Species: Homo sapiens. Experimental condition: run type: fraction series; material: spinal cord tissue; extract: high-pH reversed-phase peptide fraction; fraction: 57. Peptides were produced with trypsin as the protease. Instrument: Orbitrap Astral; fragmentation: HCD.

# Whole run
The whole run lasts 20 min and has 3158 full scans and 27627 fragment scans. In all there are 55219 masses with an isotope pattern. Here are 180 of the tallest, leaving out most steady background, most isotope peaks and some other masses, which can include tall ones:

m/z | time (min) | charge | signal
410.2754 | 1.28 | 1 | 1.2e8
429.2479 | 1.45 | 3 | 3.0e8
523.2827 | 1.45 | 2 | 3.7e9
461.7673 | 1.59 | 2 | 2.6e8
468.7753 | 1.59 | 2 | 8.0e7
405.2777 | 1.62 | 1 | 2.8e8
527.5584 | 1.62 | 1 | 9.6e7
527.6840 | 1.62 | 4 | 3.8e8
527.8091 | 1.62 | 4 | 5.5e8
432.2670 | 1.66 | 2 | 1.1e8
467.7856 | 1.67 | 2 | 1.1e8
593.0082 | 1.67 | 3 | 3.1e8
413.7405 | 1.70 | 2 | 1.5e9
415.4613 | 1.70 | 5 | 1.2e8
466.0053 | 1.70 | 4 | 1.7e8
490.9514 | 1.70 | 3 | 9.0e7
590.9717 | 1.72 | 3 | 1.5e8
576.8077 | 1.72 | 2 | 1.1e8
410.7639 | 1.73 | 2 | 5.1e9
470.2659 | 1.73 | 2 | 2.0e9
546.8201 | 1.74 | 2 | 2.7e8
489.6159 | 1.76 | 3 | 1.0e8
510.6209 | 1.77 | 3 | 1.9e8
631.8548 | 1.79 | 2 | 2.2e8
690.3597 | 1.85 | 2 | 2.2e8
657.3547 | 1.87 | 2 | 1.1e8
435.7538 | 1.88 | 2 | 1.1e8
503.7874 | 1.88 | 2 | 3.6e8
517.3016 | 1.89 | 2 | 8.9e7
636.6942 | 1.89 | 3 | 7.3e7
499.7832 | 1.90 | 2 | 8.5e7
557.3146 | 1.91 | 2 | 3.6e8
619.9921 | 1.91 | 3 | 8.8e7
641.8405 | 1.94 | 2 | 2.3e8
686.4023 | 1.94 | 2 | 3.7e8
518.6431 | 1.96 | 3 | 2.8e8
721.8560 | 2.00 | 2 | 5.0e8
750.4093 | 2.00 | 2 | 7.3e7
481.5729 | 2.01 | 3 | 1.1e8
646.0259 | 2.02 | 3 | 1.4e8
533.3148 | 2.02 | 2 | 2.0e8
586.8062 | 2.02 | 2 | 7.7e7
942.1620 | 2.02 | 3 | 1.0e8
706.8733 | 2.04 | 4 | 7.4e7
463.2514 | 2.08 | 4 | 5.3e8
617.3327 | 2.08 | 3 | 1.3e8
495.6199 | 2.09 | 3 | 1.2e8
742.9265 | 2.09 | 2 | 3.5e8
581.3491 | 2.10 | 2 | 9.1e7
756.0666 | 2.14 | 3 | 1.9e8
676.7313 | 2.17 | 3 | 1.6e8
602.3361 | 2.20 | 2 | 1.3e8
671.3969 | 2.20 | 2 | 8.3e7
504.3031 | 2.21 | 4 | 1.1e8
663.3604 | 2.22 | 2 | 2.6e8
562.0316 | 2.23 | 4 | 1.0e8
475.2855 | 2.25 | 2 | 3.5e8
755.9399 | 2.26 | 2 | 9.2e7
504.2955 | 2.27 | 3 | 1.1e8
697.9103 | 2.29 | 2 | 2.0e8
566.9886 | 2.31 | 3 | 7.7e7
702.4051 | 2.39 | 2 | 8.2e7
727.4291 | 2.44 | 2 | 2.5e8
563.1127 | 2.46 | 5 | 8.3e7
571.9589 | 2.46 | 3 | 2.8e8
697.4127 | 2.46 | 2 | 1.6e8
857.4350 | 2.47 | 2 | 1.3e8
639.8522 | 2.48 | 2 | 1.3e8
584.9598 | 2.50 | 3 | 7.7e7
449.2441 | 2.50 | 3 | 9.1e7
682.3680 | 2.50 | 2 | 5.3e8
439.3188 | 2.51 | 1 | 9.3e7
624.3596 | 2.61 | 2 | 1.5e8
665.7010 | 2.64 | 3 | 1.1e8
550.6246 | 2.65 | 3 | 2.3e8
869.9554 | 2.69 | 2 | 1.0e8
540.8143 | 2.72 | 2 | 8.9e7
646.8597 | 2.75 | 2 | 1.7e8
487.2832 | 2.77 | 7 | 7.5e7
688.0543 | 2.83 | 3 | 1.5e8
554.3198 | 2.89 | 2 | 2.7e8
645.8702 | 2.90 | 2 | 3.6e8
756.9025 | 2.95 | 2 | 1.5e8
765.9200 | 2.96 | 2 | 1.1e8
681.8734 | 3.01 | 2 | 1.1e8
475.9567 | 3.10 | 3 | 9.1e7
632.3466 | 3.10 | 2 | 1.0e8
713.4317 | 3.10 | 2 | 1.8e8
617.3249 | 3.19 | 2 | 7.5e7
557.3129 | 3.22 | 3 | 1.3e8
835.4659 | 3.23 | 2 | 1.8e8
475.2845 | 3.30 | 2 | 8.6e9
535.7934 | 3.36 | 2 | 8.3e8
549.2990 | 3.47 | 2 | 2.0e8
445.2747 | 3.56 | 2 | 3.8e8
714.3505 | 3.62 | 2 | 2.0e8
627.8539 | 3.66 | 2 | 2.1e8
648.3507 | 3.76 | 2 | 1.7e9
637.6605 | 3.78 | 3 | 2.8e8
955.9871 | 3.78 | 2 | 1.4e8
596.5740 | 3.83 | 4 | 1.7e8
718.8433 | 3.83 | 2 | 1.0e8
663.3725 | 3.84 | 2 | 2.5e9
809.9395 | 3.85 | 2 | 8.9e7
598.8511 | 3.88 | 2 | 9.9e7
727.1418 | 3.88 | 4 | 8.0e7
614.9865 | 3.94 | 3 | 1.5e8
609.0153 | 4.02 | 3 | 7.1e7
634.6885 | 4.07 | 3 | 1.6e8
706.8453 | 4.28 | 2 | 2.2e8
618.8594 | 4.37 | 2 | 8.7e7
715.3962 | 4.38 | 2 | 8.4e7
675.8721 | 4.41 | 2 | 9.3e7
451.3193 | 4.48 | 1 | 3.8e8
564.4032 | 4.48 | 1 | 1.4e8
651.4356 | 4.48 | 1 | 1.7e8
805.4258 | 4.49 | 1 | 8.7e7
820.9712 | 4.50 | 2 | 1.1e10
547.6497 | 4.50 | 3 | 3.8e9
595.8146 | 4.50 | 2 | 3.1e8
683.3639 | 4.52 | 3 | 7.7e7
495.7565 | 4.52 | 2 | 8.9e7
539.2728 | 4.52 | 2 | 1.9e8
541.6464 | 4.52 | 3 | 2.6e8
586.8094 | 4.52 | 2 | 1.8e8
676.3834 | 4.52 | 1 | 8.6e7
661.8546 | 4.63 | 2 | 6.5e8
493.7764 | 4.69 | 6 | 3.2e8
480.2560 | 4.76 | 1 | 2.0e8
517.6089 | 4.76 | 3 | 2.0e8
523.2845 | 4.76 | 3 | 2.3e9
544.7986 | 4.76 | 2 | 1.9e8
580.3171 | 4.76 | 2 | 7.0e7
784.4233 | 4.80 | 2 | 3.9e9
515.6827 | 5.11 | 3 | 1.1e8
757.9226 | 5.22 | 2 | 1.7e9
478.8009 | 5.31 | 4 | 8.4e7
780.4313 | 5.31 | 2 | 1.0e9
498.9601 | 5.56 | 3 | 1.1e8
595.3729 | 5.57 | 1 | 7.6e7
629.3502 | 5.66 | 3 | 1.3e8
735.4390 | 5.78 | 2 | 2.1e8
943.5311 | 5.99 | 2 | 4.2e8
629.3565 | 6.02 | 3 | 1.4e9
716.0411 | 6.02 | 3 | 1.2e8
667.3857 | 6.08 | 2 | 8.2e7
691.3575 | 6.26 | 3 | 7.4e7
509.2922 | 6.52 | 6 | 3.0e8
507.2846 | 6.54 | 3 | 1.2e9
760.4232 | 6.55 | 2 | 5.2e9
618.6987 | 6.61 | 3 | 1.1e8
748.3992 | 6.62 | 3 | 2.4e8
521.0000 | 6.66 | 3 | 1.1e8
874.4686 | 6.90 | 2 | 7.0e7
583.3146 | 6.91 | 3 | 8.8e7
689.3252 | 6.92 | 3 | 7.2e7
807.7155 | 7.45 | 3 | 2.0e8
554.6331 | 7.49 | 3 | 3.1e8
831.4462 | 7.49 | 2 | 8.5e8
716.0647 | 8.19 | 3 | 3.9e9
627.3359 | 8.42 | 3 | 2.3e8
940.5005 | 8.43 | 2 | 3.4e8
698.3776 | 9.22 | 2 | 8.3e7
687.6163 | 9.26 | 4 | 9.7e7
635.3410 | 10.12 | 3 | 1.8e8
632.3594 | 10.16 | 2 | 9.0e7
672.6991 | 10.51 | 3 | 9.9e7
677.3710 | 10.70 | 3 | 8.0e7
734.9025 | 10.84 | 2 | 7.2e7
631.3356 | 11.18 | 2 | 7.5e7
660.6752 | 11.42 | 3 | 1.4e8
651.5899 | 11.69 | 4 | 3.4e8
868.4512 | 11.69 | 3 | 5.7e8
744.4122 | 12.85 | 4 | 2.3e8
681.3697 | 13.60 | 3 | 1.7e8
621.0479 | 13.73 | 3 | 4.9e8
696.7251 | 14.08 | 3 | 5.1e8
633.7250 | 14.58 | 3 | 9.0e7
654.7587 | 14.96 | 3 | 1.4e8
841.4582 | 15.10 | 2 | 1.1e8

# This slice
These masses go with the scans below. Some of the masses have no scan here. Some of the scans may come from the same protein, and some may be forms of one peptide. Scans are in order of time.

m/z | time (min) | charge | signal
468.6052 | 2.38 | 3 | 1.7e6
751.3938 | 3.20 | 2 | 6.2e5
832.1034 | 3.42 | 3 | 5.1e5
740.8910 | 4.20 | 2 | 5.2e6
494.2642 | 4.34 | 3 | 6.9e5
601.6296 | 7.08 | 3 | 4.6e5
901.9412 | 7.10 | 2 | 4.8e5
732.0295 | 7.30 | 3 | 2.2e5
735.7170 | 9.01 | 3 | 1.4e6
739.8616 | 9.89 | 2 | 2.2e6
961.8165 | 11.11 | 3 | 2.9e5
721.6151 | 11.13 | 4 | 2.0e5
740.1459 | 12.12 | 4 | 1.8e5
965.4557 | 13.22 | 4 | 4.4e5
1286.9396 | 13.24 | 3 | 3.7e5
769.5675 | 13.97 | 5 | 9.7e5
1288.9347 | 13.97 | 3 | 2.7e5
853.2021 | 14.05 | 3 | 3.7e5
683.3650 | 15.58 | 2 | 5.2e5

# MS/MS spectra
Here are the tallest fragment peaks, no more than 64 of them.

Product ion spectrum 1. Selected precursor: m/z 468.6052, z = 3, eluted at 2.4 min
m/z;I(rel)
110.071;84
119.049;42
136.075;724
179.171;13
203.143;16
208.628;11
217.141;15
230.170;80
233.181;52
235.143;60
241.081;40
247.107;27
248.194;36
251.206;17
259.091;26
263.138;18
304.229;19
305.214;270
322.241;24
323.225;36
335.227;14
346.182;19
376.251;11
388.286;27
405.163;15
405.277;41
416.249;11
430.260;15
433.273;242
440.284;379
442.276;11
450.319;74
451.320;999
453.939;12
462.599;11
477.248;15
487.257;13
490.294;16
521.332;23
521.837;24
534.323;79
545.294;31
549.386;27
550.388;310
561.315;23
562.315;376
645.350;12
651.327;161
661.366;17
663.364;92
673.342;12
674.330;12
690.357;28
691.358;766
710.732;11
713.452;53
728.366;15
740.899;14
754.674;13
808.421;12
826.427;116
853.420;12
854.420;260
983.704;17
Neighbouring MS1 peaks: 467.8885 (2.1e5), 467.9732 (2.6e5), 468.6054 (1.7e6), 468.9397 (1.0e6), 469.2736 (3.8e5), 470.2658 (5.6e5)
Ion assignments: 451.320 y1 | 550.388 y2 | 713.452 y3 | 691.358 b4 | 854.420 b5 | 673.342 b4-H2O | 663.364 a4 | 826.427 a5 | 462.599 parent-H2O^3 | 235.143 int YV-CO | 263.138 int YV | 136.075 Imm-Y | 305.214 cleaved tag
Candidate: (+304.21)-DPSSYVK(+304.21) (0.30)
From: Extended synaptotagmin-3 (ESYT3, A0FGR9), if the peptide is right

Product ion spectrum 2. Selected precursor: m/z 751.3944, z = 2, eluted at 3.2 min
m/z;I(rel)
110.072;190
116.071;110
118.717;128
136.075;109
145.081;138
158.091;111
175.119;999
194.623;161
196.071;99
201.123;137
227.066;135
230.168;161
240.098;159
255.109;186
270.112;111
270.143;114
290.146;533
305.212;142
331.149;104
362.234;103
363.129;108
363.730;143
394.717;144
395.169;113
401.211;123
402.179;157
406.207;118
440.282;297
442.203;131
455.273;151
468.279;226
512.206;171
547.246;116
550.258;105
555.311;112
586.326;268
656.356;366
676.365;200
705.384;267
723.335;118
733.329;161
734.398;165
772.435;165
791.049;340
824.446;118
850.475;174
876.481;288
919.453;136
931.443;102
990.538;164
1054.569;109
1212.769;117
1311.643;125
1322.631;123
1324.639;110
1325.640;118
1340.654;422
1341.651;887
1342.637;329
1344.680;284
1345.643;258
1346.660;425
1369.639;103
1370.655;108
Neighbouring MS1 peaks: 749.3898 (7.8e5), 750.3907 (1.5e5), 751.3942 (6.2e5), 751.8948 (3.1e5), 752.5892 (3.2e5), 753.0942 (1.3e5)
Ion assignments: 175.119 y1 | 290.146 y2 | 547.246 y4 | 468.279 b1 | 555.311 b2 | 656.356 b3 | 158.091 y1-NH3 | 824.446 b5-H2O | 440.282 a1 | 136.075 Imm-Y | 305.212 cleaved tag
Candidate: (+304.21)-YSTVSLQEDR (0.99)
From: Hyccin 2 (HYCC2, Q8IXS8)

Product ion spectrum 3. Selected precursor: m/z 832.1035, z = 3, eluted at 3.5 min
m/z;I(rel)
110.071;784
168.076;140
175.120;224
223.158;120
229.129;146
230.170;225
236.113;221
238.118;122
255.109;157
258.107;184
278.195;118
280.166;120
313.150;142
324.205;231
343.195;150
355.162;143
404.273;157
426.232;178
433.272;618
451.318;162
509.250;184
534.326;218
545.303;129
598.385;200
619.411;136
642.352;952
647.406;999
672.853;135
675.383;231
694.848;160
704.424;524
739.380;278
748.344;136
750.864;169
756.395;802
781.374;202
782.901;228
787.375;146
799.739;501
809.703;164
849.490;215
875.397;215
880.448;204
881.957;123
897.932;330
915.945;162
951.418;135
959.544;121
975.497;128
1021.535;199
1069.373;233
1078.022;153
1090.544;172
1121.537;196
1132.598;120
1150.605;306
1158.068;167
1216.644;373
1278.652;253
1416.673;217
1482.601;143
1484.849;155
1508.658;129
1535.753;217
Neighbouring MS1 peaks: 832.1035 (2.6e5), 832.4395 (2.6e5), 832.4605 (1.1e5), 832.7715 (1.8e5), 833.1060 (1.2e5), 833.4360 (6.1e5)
Ion assignments: 175.120 y1 | 545.303 y4 | 642.352 y5 | 756.395 y6 | 1150.605 y10 | 1278.652 y11 | 1535.753 y13 | 433.272 b1 | 534.326 b2 | 647.406 b3 | 704.424 b4 | 959.544 b7 | 1216.644 b9 | 975.497 b16^2 | 739.380 y6-NH3 | 426.232 y7-H2O^2 | 1132.598 y10-H2O | 694.848 y12-H2O^2 | 915.945 y17-NH3^2 | 619.411 a3 | 258.107 int EQ | 313.150 int GPGT | 355.162 int PEQ | 110.071 Imm-H
Candidate: (+304.21)-QTLGPGTEQQGSHLNPEQLR (0.99)
From: Alanine--tRNA ligase, mitochondrial (AARS2, Q5JTZ9)

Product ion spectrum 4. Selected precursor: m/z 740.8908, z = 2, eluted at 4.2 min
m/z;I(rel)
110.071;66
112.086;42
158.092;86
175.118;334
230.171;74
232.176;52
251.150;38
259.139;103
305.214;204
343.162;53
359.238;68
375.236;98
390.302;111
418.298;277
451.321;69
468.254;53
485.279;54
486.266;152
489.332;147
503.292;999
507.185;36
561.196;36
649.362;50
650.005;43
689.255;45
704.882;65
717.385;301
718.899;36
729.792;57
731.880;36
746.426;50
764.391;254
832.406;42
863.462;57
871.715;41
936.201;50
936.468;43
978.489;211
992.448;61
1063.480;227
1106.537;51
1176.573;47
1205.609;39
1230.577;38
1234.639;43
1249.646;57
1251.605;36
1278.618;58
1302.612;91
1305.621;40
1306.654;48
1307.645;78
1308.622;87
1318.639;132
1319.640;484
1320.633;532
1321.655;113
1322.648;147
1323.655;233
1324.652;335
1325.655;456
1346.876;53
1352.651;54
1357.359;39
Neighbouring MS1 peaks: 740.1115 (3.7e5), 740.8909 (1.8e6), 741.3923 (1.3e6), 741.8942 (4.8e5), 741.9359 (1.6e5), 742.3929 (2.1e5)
Ion assignments: 175.118 y1 | 375.236 y3 | 503.292 y4 | 717.385 y6 | 832.406 y7 | 992.448 y8 | 1063.480 y9 | 418.298 b1 | 489.332 b2 | 649.362 b3 | 764.391 b4 | 863.462 b5 | 978.489 b6 | 1106.537 b7 | 1205.609 b8 | 1306.654 b9 | 158.092 y1-NH3 | 259.139 y2-NH3 | 485.279 y4-H2O | 486.266 y4-NH3 | 390.302 a1 | 731.880 parent-H2O^2 | 343.162 int VDQ | 112.086 Imm-R-NH3 | 305.214 cleaved tag
Candidate: (+304.21)-LAC(+57.02)DVDQVTR (0.99)
From: DNA-dependent protein kinase catalytic subunit (PRKDC, P78527)

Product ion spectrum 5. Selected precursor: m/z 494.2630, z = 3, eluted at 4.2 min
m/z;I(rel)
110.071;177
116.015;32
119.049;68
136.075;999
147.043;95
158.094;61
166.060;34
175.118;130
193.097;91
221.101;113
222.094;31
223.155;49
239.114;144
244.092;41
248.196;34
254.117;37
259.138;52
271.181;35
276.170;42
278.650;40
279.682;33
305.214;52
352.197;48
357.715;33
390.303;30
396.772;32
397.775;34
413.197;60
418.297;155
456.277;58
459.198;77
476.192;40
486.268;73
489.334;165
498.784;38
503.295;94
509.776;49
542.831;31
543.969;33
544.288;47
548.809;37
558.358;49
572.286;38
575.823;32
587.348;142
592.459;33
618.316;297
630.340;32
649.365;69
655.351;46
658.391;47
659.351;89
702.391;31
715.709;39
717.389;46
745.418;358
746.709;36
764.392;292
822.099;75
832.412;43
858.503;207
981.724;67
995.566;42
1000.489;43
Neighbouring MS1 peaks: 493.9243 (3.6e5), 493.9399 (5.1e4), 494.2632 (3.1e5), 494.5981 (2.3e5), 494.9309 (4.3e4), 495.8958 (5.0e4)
The same neutral mass as scan 4, at another charge and at about the same time. Recurring here: that scan's b1, b2, b3, b4, y1, y4, y6 and y7.
Ion assignments: 175.118 y1 | 276.170 y2 | 503.295 y4 | 618.316 y5 | 717.389 y6 | 832.412 y7 | 418.297 b1 | 489.334 b2 | 649.365 b3 | 764.392 b4 | 158.094 y1-NH3 | 259.138 y2-NH3 | 486.268 y4-NH3 | 390.303 a1 | 305.214 cleaved tag
Candidate: (+304.21)-LAC(+57.02)DVDQVTR (0.99)
From: DNA-dependent protein kinase catalytic subunit (PRKDC, P78527)

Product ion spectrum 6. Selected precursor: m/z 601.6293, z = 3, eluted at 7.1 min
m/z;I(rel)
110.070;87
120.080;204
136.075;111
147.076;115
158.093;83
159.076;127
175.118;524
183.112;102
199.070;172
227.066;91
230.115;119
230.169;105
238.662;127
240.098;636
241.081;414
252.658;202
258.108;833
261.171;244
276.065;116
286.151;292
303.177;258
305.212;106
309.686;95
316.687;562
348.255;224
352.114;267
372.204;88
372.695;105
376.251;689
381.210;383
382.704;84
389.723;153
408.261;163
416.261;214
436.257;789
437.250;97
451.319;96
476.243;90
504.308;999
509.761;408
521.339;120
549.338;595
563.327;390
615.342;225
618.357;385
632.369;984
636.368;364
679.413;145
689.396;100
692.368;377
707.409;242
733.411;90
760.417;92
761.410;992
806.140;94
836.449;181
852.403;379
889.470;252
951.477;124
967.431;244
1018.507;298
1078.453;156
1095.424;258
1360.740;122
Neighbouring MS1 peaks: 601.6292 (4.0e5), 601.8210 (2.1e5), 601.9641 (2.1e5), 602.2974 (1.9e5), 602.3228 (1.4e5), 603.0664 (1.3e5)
Ion assignments: 175.118 y1 | 303.177 y2 | 416.261 y3 | 563.327 y4 | 692.368 y5 | 852.403 y6 | 967.431 y7 | 436.257 b1 | 549.338 b2 | 636.368 b3 | 707.409 b4 | 836.449 b5 | 951.477 b6 | 158.093 y1-NH3 | 286.151 y2-NH3 | 1078.453 y8-H2O | 618.357 b3-H2O | 689.396 b4-H2O | 408.261 a1 | 521.339 a2 | 679.413 a4 | 120.080 Imm-F | 305.212 cleaved tag
Candidate: (+304.21)-MISAEDC(+57.02)EFIQR (0.99)
From: V-type proton ATPase subunit H (ATP6V1H, Q9UI12)

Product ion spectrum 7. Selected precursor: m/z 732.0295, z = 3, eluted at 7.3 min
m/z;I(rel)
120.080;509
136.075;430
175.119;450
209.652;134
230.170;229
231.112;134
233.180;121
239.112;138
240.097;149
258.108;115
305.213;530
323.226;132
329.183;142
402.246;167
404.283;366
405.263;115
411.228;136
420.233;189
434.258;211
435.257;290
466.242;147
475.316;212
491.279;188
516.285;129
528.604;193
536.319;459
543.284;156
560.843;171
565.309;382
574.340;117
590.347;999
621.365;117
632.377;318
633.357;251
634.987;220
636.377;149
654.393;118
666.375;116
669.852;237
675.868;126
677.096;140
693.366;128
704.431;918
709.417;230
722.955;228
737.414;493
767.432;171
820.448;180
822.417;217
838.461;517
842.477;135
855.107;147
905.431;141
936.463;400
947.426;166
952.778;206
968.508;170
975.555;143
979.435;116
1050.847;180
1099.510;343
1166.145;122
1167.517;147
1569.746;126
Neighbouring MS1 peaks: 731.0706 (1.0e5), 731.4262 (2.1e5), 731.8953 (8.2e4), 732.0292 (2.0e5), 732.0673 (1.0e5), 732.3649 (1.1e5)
Ion assignments: 175.119 y1 | 402.246 y4 | 565.309 y5 | 693.366 y6 | 822.417 y7 | 1099.510 y9 | 404.283 b1 | 475.316 b2 | 590.347 b3 | 737.414 b4 | 838.461 b5 | 820.448 b5-H2O | 709.417 a4 | 120.080 Imm-F | 136.075 Imm-Y | 305.213 cleaved tag
Candidate: (+304.21)-VADFTEQYNEQYGAVR (0.99)
From: RNA-binding protein 4B (RBM4B, Q9BQ04)

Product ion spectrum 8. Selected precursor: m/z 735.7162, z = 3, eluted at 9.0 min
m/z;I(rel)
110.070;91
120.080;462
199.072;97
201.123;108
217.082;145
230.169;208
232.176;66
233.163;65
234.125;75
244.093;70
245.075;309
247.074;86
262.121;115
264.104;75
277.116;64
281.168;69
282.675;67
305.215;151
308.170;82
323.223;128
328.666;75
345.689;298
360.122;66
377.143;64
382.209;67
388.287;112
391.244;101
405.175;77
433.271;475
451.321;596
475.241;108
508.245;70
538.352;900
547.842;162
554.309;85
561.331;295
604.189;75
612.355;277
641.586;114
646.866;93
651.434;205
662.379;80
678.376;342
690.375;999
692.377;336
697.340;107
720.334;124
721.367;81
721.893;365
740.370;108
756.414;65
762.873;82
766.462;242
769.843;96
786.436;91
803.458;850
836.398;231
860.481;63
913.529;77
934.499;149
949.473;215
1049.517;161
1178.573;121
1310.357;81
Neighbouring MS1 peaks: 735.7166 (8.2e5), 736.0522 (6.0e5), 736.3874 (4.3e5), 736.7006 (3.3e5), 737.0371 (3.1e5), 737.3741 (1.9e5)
Ion assignments: 451.321 y1 | 538.352 y2 | 651.434 y3 | 766.462 y4 | 913.529 y5 | 433.271 b1 | 561.331 b2 | 690.375 b3 | 803.458 b4 | 934.499 b5 | 1049.517 b6 | 1178.573 b7 | 786.436 b4-NH3 | 662.379 a3 | 201.123 int LS | 217.082 int DE-CO | 234.125 int NF-CO | 244.093 int EN | 245.075 int DE | 247.074 int MD | 262.121 int NF | 377.143 int NFD | 120.080 Imm-F | 305.215 cleaved tag
Candidate: (+304.21)-QQELMDENFDLSK(+304.21) (0.99)
From: Calcium-binding and coiled-coil domain-containing protein 2 (CALCOCO2, Q13137)

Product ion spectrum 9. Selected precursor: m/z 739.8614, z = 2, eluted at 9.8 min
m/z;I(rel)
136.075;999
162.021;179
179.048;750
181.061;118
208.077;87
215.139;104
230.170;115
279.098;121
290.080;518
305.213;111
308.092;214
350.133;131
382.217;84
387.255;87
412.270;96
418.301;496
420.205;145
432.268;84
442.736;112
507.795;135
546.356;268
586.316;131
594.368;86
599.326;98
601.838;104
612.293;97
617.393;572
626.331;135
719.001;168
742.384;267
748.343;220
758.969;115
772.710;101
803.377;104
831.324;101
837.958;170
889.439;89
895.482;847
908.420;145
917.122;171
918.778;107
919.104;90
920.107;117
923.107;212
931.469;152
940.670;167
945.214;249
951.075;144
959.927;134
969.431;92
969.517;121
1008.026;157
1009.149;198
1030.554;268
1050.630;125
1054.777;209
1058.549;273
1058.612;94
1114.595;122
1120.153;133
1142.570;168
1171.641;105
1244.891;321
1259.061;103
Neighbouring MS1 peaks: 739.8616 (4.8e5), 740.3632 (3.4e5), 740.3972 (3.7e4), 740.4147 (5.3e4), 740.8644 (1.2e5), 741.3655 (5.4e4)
Ion assignments: 179.048 y1 | 308.092 y2 | 418.301 b1 | 546.356 b2 | 617.393 b3 | 895.482 b5 | 1058.549 b6 | 1171.641 b7 | 290.080 y2-H2O | 1030.554 a6 | 279.098 int YD | 350.133 int AYD | 136.075 Imm-Y | 305.213 cleaved tag
Candidate: (+304.21)-IQAYDYLEC(+57.02) (0.99)
From: Rho-related GTP-binding protein RhoB (RHOB, P62745)

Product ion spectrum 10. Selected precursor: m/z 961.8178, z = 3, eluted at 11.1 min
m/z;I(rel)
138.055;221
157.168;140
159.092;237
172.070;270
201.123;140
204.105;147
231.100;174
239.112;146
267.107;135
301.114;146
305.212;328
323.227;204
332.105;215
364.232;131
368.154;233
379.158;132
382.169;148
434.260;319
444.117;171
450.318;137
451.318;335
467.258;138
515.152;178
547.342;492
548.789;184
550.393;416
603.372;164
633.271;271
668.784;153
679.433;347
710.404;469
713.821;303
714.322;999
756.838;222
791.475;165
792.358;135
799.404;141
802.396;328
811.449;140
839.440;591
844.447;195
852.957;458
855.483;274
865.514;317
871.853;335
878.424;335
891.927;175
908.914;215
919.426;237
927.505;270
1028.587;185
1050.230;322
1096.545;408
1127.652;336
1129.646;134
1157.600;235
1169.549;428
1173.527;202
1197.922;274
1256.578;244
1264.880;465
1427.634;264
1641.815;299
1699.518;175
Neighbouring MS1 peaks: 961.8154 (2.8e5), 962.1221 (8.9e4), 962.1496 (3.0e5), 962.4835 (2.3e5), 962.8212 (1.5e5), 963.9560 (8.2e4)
Ion assignments: 451.318 y1 | 550.393 y2 | 679.433 y3 | 865.514 y4 | 1028.587 y5 | 1127.652 y6 | 434.260 b1 | 547.342 b2 | 710.404 b3 | 839.440 b4 | 1096.545 b6 | 1256.578 b7 | 1427.634 b9 | 811.449 a4 | 301.114 int NGE | 332.105 int C(+57.02)NG | 159.092 Imm-W | 305.212 cleaved tag
Candidate: (+304.21)-ELYEQEC(+57.02)NGETVVYWEVK(+304.21) (0.99)
From: Phosphatidylcholine transfer protein (PCTP, Q9UKL6)

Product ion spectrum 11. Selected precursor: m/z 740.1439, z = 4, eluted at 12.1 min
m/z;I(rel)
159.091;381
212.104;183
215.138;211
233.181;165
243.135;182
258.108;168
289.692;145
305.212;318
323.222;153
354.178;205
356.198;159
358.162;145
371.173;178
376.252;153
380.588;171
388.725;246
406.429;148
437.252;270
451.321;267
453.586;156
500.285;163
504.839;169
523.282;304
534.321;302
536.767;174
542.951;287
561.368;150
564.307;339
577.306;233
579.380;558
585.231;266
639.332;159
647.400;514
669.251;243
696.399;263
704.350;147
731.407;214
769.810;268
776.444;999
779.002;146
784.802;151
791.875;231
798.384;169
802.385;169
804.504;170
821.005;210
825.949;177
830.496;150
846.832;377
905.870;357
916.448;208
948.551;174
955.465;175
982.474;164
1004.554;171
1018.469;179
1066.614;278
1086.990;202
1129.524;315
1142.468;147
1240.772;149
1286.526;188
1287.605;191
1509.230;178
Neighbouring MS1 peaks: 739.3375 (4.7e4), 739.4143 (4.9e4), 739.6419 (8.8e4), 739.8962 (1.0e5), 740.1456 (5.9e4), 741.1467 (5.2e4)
Ion assignments: 451.321 y1 | 579.380 y2 | 534.321 b2 | 647.400 b3 | 776.444 b4 | 561.368 y2-H2O | 358.162 int LED | 159.091 Imm-W | 305.212 cleaved tag
Candidate: (+304.21)-TQLEWTEAILEDEQ(+0.98)TQRQK(+304.21) selected as M+2 (0.20); else (+304.21)-TQLEWTEAILEDEQTQ(+0.98)RQK(+304.21) selected as M+2 (0.20)
From: Ribosome-binding protein 1 (RRBP1, Q9P2E9), if the peptide is right

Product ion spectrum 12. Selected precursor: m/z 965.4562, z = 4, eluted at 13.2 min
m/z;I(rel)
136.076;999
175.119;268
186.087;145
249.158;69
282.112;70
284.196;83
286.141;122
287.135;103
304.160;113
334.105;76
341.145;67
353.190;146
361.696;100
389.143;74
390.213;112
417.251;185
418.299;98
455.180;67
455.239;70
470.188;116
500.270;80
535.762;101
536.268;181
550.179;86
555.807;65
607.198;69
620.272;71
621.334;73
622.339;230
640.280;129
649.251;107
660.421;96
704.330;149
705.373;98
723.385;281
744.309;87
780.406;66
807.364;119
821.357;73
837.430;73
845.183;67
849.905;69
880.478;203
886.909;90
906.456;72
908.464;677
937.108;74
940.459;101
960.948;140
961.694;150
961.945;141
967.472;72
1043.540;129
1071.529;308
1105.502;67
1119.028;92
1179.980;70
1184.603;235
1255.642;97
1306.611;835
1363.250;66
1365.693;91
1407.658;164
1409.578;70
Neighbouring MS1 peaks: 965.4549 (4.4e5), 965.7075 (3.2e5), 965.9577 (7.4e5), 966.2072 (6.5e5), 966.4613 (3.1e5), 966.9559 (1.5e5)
Ion assignments: 175.119 y1 | 304.160 y2 | 417.251 y3 | 837.430 y6 | 1306.611 y10 | 1407.658 y11 | 704.330 y11^2 | 622.339 b3 | 723.385 b4 | 780.406 b5 | 908.464 b6 | 1071.529 b7 | 1184.603 b8 | 1255.642 b9 | 287.135 y2-NH3 | 705.373 b4-H2O | 1043.540 a7 | 960.948 parent-H2O^4 | 186.087 int GQ | 284.196 int GLL | 286.141 int DGL | 334.105 int AM(+15.99)D | 341.145 int PNE | 470.188 int PNEE | 136.076 Imm-Y
Candidate: (+304.21)-STETGQYLAM(+15.99)DTDGLLYGSQTPNEEC(+57.02)LFLER (0.90)
From: Fibroblast growth factor 1 (FGF1, P05230)

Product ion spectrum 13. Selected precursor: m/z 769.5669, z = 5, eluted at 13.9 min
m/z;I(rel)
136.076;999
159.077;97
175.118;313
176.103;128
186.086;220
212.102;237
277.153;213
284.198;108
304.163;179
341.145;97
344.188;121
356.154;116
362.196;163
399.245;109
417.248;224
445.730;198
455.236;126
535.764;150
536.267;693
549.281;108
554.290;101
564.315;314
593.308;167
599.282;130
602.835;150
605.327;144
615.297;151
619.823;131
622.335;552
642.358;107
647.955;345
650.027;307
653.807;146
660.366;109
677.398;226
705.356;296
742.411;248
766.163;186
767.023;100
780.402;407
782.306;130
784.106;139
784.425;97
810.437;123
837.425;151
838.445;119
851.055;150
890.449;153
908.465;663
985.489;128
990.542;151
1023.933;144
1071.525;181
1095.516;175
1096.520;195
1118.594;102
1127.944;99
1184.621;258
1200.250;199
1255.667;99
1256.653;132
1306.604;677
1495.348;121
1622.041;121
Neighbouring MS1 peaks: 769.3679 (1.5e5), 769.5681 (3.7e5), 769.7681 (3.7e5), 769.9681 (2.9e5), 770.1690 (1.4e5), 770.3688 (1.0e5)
Ion assignments: 175.118 y1 | 304.163 y2 | 417.248 y3 | 564.315 y4 | 677.398 y5 | 837.425 y6 | 1095.516 y8 | 1306.604 y10 | 653.807 y10^2 | 622.335 b3 | 780.402 b5 | 908.465 b6 | 1071.525 b7 | 1184.621 b8 | 1255.667 b9 | 660.366 y5-NH3 | 890.449 b6-H2O | 159.077 int TG | 186.086 int GQ | 212.102 int PN | 277.153 int YL | 284.198 int GLL | 341.145 int PNE | 136.076 Imm-Y | 1096.520 y8 M+1
Candidate: (+304.21)-STETGQYLAMDTDGLLYGSQTPNEEC(+57.02)LFLER selected as M+1 (0.90)
From: Fibroblast growth factor 1 (FGF1, P05230)

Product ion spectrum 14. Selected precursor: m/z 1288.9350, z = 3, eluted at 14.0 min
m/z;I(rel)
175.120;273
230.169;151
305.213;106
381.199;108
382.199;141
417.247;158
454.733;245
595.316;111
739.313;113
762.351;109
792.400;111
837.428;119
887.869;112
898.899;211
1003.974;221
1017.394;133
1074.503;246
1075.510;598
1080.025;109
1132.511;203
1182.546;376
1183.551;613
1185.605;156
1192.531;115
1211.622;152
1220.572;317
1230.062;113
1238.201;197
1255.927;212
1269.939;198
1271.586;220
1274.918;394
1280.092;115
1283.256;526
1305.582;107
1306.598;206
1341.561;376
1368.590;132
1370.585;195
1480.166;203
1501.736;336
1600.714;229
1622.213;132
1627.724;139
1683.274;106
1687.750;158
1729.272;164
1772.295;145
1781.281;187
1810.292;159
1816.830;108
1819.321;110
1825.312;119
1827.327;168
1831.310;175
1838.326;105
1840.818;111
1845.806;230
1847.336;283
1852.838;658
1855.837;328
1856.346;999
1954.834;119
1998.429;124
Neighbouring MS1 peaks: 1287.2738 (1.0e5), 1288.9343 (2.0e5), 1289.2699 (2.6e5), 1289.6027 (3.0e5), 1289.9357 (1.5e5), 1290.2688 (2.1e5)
Ion assignments: 175.120 y1 | 417.247 y3 | 837.428 y6 | 1306.598 y10 | 1182.546 y20^2 | 1305.582 y22^2 | 1622.213 y28^2 | 1501.736 b11 | 1192.531 y9-NH3 | 1283.256 parent-NH3^3 | 305.213 cleaved tag
Candidate: (+304.21)-STETGQYLAMDTDGLLYGSQTPNEEC(+57.02)LFLER, carrying a sodium ion in place of a proton (+21.982 Da) at an undetermined site (0.40)
From: Fibroblast growth factor 1 (FGF1, P05230), if the peptide is right

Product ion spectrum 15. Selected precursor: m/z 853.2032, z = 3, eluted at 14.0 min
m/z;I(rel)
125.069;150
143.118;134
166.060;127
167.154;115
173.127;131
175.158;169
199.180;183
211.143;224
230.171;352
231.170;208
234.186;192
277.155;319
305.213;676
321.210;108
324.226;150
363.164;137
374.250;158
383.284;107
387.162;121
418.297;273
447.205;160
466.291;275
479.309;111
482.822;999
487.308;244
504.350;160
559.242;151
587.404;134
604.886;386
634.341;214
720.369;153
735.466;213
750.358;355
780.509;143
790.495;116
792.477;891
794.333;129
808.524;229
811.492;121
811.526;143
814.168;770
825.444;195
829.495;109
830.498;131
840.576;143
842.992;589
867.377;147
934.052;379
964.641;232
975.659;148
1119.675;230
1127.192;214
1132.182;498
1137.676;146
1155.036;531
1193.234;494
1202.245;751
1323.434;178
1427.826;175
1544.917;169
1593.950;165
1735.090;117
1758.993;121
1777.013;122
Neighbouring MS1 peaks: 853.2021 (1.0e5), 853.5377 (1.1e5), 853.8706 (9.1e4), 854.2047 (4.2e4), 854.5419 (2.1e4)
Ion assignments: 231.170 y2 | 1593.950 y11 | 418.297 b1 | 964.641 b3 | 482.822 b3^2 | 604.886 b5^2 | 792.477 b8^2 | 842.992 b9^2 | 504.350 a2 | 324.226 int PLI | 305.213 cleaved tag
Candidate: (+304.21)-LNK(+304.21)PFLFDTK(+304.21)PLIV (0.55)
From: Calnexin (CANX, P27824), if the peptide is right

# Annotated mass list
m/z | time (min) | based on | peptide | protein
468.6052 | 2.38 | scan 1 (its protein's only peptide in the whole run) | (+304.21)-DPSSYVK(+304.21) (only a guess) | ESYT3, if the peptide is right (rests on one peptide)
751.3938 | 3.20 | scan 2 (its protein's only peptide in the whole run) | (+304.21)-YSTVSLQEDR | HYCC2 (rests on one peptide)
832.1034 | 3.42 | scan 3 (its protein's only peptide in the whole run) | (+304.21)-QTLGPGTEQQGSHLNPEQLR | AARS2 (rests on one peptide)
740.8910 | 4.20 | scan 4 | (+304.21)-LAC(+57.02)DVDQVTR | PRKDC
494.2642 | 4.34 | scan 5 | (+304.21)-LAC(+57.02)DVDQVTR | PRKDC
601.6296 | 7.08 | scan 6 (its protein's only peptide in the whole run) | (+304.21)-MISAEDC(+57.02)EFIQR | ATP6V1H (rests on one peptide)
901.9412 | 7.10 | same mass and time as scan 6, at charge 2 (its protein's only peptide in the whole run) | (+304.21)-MISAEDC(+57.02)EFIQR | ATP6V1H (rests on one peptide)
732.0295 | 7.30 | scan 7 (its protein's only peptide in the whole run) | (+304.21)-VADFTEQYNEQYGAVR | RBM4B (rests on one peptide)
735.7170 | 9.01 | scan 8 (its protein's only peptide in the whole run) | (+304.21)-QQELMDENFDLSK(+304.21) | CALCOCO2 (rests on one peptide)
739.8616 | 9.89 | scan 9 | (+304.21)-IQAYDYLEC(+57.02) | RHOB
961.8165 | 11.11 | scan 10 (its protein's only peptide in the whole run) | (+304.21)-ELYEQEC(+57.02)NGETVVYWEVK(+304.21) | PCTP (rests on one peptide)
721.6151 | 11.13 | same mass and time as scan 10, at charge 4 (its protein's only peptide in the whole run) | (+304.21)-ELYEQEC(+57.02)NGETVVYWEVK(+304.21) | PCTP (rests on one peptide)
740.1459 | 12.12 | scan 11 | (+304.21)-TQLEWTEAILEDEQ(+0.98)TQRQK(+304.21) selected as M+2 (only a guess) | RRBP1, if the peptide is right
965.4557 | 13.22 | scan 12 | (+304.21)-STETGQYLAM(+15.99)DTDGLLYGSQTPNEEC(+57.02)LFLER | FGF1
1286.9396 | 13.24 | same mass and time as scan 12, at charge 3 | (+304.21)-STETGQYLAM(+15.99)DTDGLLYGSQTPNEEC(+57.02)LFLER | FGF1
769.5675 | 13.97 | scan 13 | (+304.21)-STETGQYLAMDTDGLLYGSQTPNEEC(+57.02)LFLER selected as M+1 | FGF1
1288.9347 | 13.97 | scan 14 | (+304.21)-STETGQYLAMDTDGLLYGSQTPNEEC(+57.02)LFLER, carrying a sodium ion in place of a proton (+21.982 Da) at an undetermined site (only a guess) | FGF1, if the peptide is right
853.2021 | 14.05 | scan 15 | (+304.21)-LNK(+304.21)PFLFDTK(+304.21)PLIV (uncertain) | CANX, if the peptide is right
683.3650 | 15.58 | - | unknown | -